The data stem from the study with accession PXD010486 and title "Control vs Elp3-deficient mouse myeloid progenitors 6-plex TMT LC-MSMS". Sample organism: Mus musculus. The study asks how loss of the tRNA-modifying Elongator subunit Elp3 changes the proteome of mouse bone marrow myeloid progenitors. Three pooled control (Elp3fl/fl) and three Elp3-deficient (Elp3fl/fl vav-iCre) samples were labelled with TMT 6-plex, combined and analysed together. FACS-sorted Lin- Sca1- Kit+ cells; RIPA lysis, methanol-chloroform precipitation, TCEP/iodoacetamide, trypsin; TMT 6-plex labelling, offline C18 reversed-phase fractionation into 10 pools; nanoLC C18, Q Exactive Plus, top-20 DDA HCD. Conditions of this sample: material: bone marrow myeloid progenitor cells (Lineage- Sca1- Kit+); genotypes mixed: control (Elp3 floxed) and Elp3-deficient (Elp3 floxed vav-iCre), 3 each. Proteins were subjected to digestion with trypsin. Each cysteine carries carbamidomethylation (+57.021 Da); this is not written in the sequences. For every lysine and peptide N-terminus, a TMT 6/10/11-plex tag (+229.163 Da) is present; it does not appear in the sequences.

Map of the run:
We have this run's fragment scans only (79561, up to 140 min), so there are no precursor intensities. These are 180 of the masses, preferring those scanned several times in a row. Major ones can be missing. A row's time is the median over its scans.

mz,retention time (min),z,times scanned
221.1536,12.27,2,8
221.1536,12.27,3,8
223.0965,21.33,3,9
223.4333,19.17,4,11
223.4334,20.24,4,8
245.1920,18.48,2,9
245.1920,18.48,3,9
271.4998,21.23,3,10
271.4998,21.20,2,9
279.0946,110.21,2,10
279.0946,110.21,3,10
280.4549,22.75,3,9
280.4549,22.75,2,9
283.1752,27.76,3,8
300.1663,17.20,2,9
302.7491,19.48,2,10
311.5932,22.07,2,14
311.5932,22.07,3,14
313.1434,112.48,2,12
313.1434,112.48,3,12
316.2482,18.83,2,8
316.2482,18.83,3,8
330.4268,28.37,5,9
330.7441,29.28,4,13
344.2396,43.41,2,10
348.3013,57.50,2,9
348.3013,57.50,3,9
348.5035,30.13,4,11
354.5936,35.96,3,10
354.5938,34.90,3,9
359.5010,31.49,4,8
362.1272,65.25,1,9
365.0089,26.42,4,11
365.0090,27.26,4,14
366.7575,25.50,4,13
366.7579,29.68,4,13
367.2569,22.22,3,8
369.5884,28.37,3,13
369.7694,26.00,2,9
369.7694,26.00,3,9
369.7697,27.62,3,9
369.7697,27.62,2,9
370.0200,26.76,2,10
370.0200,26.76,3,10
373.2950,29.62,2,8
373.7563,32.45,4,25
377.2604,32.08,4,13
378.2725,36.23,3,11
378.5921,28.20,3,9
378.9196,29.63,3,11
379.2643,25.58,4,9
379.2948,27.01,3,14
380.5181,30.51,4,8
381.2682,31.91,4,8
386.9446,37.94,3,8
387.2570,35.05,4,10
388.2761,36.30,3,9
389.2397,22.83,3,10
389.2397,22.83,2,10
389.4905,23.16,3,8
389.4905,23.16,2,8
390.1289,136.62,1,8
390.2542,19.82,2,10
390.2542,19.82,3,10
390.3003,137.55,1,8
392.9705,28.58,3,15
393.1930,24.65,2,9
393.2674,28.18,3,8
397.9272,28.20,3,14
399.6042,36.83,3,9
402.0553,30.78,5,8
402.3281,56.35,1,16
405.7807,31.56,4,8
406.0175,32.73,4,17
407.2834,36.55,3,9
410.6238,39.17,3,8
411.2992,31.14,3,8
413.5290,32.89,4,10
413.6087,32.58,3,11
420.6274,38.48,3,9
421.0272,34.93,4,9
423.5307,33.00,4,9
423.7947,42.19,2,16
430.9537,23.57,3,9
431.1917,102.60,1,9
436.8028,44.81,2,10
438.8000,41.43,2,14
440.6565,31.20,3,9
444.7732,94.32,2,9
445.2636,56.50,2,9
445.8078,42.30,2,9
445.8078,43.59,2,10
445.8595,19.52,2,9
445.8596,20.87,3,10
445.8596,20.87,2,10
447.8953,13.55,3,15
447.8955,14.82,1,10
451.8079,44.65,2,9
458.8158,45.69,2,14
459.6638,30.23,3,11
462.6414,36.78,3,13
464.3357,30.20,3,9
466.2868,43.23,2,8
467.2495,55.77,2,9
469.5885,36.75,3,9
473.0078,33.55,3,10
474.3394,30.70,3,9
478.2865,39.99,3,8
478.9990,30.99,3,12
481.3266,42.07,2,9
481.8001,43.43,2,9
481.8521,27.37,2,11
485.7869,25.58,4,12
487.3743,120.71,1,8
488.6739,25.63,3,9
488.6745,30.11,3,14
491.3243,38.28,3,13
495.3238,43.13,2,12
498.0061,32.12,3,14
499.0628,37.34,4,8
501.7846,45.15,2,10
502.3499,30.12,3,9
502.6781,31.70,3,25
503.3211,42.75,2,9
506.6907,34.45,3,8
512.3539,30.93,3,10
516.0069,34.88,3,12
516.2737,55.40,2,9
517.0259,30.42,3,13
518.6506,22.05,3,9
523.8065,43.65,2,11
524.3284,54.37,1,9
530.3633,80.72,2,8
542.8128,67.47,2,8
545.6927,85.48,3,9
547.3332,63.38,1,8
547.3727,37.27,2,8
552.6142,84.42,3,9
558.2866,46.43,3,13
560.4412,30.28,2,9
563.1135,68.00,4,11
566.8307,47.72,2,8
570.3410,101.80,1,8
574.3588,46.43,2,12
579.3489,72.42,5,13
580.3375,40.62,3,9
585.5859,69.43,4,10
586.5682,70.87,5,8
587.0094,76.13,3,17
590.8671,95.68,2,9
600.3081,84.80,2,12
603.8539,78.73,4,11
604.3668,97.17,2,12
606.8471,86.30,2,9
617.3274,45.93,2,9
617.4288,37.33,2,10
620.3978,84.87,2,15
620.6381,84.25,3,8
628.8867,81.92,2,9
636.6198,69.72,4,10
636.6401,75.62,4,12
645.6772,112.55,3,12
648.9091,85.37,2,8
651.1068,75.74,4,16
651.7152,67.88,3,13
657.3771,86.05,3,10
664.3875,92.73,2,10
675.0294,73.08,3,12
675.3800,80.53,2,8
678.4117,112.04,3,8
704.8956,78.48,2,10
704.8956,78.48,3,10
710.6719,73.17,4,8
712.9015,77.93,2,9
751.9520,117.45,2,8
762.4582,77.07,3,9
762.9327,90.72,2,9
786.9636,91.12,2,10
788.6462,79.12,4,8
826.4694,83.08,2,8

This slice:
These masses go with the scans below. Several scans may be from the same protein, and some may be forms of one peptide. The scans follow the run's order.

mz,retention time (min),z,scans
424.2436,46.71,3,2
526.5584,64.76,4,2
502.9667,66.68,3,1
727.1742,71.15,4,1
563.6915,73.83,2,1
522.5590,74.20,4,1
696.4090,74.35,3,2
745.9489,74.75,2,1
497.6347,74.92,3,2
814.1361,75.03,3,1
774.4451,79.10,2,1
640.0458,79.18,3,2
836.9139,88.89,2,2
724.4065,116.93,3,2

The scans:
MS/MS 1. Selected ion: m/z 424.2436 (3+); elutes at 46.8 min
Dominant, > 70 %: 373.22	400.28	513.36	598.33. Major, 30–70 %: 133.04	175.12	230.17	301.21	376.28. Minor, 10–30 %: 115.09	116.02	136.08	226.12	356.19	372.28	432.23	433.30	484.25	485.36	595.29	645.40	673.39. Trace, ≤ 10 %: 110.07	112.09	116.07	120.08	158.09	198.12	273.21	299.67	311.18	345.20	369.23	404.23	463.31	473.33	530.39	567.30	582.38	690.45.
Peptide candidates:
  AVLCPQPTR	99%
Marked peaks: imm R-NH3 112.09, imm C(cam) 133.04, y1-NH3 158.09, y1 175.12, int PQ-CO 198.12, int PQ 226.12, cleaved tag 230.17, a1 273.21, y5²⁺ 299.67, b1 301.21, y3-NH3 356.19, a2 372.28, y3 373.22, b2 400.28, y4-NH3 484.25, a3 485.36, b3 513.36, y5 598.33, a4 645.40, b4 673.39

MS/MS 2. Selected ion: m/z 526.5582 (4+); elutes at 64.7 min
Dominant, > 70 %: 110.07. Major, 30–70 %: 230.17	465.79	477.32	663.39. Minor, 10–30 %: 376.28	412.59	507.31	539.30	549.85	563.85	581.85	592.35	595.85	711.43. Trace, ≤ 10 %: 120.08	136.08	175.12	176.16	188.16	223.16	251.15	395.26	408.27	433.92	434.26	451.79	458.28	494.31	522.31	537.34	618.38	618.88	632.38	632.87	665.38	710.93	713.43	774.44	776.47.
Peptide candidates:
  IDKDM(ox)IHIADTK	99%
Marked peaks: imm H 110.07, int IH-CO 223.16, cleaved tag 230.17, int IH 251.15, y1 376.28, b3²⁺ 408.27, b2 458.28, b4²⁺ 465.79, y2 477.32, b5²⁺ 539.30, y3 592.35, b6²⁺ 595.85, y4 663.39, y5 776.47

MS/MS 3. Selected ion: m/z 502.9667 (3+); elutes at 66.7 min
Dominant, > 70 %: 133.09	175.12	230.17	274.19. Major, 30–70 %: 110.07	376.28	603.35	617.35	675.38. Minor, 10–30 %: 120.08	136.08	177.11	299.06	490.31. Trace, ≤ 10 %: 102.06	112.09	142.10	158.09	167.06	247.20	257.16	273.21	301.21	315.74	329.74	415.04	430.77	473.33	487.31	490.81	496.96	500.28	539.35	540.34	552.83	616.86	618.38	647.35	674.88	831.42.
Peptide candidates:
  AKW(ox)FPEVR	90%
Marked peaks: imm E 102.06, imm R-NH3 112.09, imm F 120.08, y1-NH3 158.09, y1 175.12, cleaved tag 230.17, y2-NH3 257.16, a1 273.21, y2 274.19, b1 301.21, b2²⁺ 329.74, b3²⁺ 430.77, parent-H2O³⁺ 496.96, y4 500.28, b5²⁺ 552.83, b6²⁺ 617.35, y5 647.35, y6-H2O 831.42

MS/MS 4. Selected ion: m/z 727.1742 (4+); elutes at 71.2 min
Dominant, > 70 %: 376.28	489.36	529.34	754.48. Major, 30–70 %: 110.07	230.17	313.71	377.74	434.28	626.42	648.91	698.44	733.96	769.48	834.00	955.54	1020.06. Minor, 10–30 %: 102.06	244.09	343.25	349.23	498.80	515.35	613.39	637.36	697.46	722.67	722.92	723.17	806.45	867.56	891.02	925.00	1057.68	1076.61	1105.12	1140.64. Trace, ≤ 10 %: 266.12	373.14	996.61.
Peptide candidates:
  LASQAKPAAVAAENEEIGAHIK	99%
Marked peaks: imm E 102.06, imm H 110.07, cleaved tag 230.17, int EN 244.09, int GAH 266.12, y3²⁺ 313.71, b1 343.25, y4²⁺ 349.23, int ENE 373.14, y1 376.28, y5²⁺ 377.74, y6²⁺ 434.28, y2 489.36, y7²⁺ 498.80, b6²⁺ 529.34, b8²⁺ 613.39, y3 626.42, b9²⁺ 648.91, y4 697.46, b10²⁺ 698.44, parent-H2O⁴⁺ 722.67, parent-NH3⁴⁺ 722.92, parent-NH3⁴⁺+i 723.17, b11²⁺ 733.96, y5 754.48, b12²⁺ 769.48, b20³⁺ 806.45, b13²⁺ 834.00, y6 867.56, b14²⁺ 891.02, y16²⁺ 925.00, b15²⁺ 955.54, y7 996.61, b16²⁺ 1020.06, b6 1057.68, b17²⁺ 1076.61, b18²⁺ 1105.12, b19²⁺ 1140.64

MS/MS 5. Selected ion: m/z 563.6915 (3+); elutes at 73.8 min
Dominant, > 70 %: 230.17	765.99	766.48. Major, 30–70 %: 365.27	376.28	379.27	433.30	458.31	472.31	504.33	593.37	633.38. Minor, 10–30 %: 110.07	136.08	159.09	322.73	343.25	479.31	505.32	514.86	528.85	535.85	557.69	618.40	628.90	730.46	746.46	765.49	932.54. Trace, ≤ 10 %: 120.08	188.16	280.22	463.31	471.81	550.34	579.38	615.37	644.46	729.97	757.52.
Peptide candidates:
  KGIWLEAGK	99%
Marked peaks: imm W 159.09, cleaved tag 230.17, b2²⁺ 322.73, y1 376.28, b3²⁺ 379.27, y2 433.30, b4-H2O²⁺ 463.31, b4²⁺ 472.31, y3 504.33, b5²⁺ 528.85, parent-H2O³⁺ 557.69, b6²⁺ 593.37, y4-H2O 615.37, b7²⁺ 628.90, y4 633.38, y5 746.46, y6 932.54

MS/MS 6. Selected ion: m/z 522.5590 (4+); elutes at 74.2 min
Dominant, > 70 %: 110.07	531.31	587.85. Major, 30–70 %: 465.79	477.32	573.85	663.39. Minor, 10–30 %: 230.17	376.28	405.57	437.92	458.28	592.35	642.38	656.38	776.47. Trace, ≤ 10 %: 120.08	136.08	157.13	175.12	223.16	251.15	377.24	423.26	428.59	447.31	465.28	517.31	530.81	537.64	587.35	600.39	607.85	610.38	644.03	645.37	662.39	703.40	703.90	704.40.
Against scan 2, this peptide measures about 16.00 Da lighter. Recurring here: scan 2's b2, b4²⁺, y1, y2, y3, y4 and y5. Shifted by that mass, divided by the ion's charge: that scan's b5²⁺ to 531.31, b6²⁺ to 587.85.
Peptide candidates:
  IDKDMIHIADTK	99%
Marked peaks: imm H 110.07, int IH-CO 223.16, cleaved tag 230.17, int IH 251.15, y1 376.28, b7³⁺ 437.92, b2 458.28, b4²⁺ 465.79, y2 477.32, b5²⁺ 531.31, b10³⁺ 537.64, b6²⁺ 587.85, y3 592.35, y4-H2O 645.37, b7²⁺ 656.38, y4 663.39, b8-NH3²⁺ 704.40, y5 776.47

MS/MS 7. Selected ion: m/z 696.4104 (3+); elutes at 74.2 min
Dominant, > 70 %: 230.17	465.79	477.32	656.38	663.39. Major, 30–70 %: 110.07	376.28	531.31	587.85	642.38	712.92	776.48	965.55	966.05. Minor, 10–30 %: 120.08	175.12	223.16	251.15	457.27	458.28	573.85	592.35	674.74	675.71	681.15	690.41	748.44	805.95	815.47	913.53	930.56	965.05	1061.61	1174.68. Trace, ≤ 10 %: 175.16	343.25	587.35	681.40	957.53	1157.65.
The same neutral mass as scan 6, at another charge and at about the same time. Shared peaks include that scan's b5²⁺, b6²⁺, b7²⁺, y1, y2, y3, y4 and y5.
Peptide candidates:
  IDKDMIHIADTK	99%
Marked peaks: imm H 110.07, int IH-CO 223.16, cleaved tag 230.17, int IH 251.15, b1 343.25, y1 376.28, y6²⁺ 457.27, b2 458.28, b4²⁺ 465.79, y2 477.32, b5²⁺ 531.31, b6²⁺ 587.85, y3 592.35, b7²⁺ 656.38, y4 663.39, parent-H2O³⁺ 690.41, b8²⁺ 712.92, b9²⁺ 748.44, y5 776.48, b10²⁺ 805.95, y10²⁺ 815.47, y6 913.53, b4 930.56, b5 1061.61, y8 1157.65, b6 1174.68

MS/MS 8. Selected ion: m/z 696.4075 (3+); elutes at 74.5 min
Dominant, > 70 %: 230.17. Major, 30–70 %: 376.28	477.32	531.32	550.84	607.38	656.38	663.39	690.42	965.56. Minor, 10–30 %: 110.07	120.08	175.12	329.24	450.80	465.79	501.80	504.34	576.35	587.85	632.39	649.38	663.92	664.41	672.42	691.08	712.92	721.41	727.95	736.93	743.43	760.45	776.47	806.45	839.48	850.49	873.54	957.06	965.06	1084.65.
The same neutral mass as scan 6, at another charge and at about the same time. Shared peaks include scan 6's b4²⁺, b6²⁺, b7²⁺, y1, y2, y4 and y5.
Peptide candidates:
  IDKDMIHIADTK	99%
Marked peaks: imm H 110.07, cleaved tag 230.17, y1 376.28, b4²⁺ 465.79, y2 477.32, b6²⁺ 587.85, b7²⁺ 656.38, y4 663.39, b8²⁺ 712.92, y5 776.47

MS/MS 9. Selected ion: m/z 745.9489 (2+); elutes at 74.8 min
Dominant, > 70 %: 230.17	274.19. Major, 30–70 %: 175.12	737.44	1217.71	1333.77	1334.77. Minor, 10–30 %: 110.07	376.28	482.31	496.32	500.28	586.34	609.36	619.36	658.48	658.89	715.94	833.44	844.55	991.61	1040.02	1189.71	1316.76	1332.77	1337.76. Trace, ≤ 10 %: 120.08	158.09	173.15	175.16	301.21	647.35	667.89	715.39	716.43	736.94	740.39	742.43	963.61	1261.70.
Against scan 3, this peptide measures about 16.00 Da lighter. Shared peaks include that scan's b1, y1, y2, y4 and y5. Moved by the same mass, divided by the ion's charge: scan 3's b6²⁺ to 609.36.
Peptide candidates:
  AKWFPEVR	99%
Marked peaks: imm F 120.08, y1-NH3 158.09, y1 175.12, cleaved tag 230.17, y2 274.19, b1 301.21, b4²⁺ 496.32, y4 500.28, b6²⁺ 609.36, y5 647.35, b7²⁺ 658.89, parent-H2O²⁺ 736.94, parent-NH3²⁺ 737.44, y6 833.44, b3 844.55, b4 991.61, a6 1189.71, b6 1217.71, b7 1316.76

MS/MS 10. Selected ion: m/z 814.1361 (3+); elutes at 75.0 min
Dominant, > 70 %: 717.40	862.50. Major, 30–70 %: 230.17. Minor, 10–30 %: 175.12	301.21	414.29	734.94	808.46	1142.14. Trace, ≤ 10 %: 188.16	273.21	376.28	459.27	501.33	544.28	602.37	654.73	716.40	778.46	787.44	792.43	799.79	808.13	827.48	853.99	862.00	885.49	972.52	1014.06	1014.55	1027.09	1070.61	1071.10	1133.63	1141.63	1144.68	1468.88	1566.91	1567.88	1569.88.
Peptide candidates:
  ALSTDPASPNLKSQLAAAAR	99%
Marked peaks: y1 175.12, cleaved tag 230.17, a1 273.21, b1 301.21, b2 414.29, y5 459.27, b3 501.33, b4 602.37, b5 717.40, y12²⁺ 734.94, y13²⁺ 778.46, y8 787.44, parent-H2O³⁺ 808.13, parent-NH3³⁺ 808.46, b12²⁺ 827.48, y15-NH3²⁺ 853.99, b13-H2O²⁺ 862.00, y15²⁺ 862.50, b7 885.49, b8 972.52, y18²⁺ 1014.06, b16²⁺ 1027.09, y19²⁺ 1070.61, y19²⁺+i 1071.10, b19²⁺ 1133.63, y12 1468.88

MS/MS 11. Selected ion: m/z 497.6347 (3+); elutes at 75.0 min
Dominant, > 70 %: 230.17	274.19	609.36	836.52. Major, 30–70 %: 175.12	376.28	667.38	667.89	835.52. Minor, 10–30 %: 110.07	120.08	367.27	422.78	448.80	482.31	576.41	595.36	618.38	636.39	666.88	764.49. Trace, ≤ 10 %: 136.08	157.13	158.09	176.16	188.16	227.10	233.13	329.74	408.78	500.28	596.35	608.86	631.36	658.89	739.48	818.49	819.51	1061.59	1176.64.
The same neutral mass as scan 9, in a different charge state and at about the same time. The peaks in common include scan 9's b6²⁺, b7²⁺, y1, y2 and y4.
Peptide candidates:
  AKWFPEVR	98%
Marked peaks: imm F 120.08, y1-NH3 158.09, y1 175.12, cleaved tag 230.17, y2 274.19, b2²⁺ 329.74, b3²⁺ 422.78, y4 500.28, b6²⁺ 609.36, b7²⁺ 658.89

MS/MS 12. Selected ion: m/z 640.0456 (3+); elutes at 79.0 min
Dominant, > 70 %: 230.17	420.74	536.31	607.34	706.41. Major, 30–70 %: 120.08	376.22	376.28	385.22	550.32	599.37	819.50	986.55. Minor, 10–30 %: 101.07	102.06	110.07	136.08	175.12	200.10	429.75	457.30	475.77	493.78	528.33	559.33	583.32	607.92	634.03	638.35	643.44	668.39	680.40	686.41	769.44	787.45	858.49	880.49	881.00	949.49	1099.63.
Peptide candidates:
  QVAASTAQLLVACK	99%
Marked peaks: imm Q 101.07, int AQ 200.10, cleaved tag 230.17, y1 376.28, b2 457.30, b3 528.33, y2 536.31, b4 599.37, y3 607.34, b5-H2O 668.39, b5 686.41, y4 706.41, b6-H2O 769.44, b6 787.45, y5 819.50, b7 858.49, b8 986.55, b9 1099.63

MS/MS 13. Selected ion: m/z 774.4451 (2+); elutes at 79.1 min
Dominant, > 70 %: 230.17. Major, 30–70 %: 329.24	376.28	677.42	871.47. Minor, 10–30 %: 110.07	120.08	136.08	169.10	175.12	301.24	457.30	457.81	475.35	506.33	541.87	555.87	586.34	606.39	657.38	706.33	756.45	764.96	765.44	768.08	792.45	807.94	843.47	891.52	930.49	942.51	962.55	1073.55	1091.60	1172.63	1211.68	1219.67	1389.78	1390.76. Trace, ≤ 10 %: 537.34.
Peptide candidates:
  VQEAVDAMVK	99%
Marked peaks: cleaved tag 230.17, a1 301.24, b1 329.24, y1 376.28, b2 457.30, y2 475.35, b3 586.34, y3 606.39, b4 657.38, y4 677.42, b5 756.45, parent-H2O²⁺ 765.44, y5 792.45, b6 871.47, y6 891.52, b7 942.51, y7 962.55, b8 1073.55, y8 1091.60, b9 1172.63, y9 1219.67

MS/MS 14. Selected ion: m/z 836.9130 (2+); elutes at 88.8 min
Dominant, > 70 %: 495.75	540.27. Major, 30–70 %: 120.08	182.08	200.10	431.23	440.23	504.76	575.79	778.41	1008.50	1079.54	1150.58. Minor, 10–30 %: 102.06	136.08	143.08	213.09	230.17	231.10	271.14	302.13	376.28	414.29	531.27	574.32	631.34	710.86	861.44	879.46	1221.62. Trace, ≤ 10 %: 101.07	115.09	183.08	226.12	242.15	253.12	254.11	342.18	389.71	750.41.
Peptide candidates:
  ALCGFTEAAAQAAY	99%
Marked peaks: imm Q 101.07, imm E 102.06, imm F 120.08, imm Y 136.08, y1 182.08, cleaved tag 230.17, y2 253.12, int AAQ 271.14, int TEA 302.13, int AAAQ 342.18, b2 414.29, b3 574.32, b4 631.34, a5 750.41, b5 778.41, b6-H2O 861.44, b6 879.46, b7 1008.50, b8 1079.54, b9 1150.58, b10 1221.62

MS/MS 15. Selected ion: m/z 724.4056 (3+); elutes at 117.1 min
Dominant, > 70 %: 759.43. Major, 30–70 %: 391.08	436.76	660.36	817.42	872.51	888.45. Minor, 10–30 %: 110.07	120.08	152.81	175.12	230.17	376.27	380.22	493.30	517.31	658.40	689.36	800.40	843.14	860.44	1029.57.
Peptide candidates:
  EMAVVLLANLAQGDSLAAR	90%
Marked peaks: y1 175.12, cleaved tag 230.17, y5 517.31, b4 660.36, y7 689.36, b5 759.43, y8 817.42, b6 872.51, y9 888.45

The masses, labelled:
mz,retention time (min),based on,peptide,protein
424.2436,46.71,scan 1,AVLCPQPTR,Rac2
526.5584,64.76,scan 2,IDKDM(ox)IHIADTK,Eif3l
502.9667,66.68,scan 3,AKW(ox)FPEVR,Rac2
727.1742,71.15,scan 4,LASQAKPAAVAAENEEIGAHIK,Tln1
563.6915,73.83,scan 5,KGIWLEAGK,Tln1
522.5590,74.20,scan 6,IDKDMIHIADTK,Eif3l
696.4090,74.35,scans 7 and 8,IDKDMIHIADTK,Eif3l
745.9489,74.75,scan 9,AKWFPEVR,Rac2
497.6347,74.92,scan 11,AKWFPEVR,Rac2
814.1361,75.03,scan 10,ALSTDPASPNLKSQLAAAAR,Tln1
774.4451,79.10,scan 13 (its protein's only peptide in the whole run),VQEAVDAMVK,Fam136a (rests on one peptide)
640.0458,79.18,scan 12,QVAASTAQLLVACK,Tln1 (or a close relative)
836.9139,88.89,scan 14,ALCGFTEAAAQAAY,Tln1
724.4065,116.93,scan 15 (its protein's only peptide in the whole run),EMAVVLLANLAQGDSLAAR,Arid1a (rests on one peptide)

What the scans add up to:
- Scans 1, 3, 9 and 11: 2 peptides of Ras-related C3 botulinum toxin substrate 2 (Rac2, Q05144). These scans cover residues 95-102 and 175-183 of its 192 residues.
- Scans 4, 5, 10, 12 and 14: 5 peptides of Talin-1 (Tln1, P26039). These scans cover residues 58-66, 1321-1340, 1432-1445, 1896-1917 and 2430-2443 of its 2541 residues. 1 of the peptides could also come from a close relative.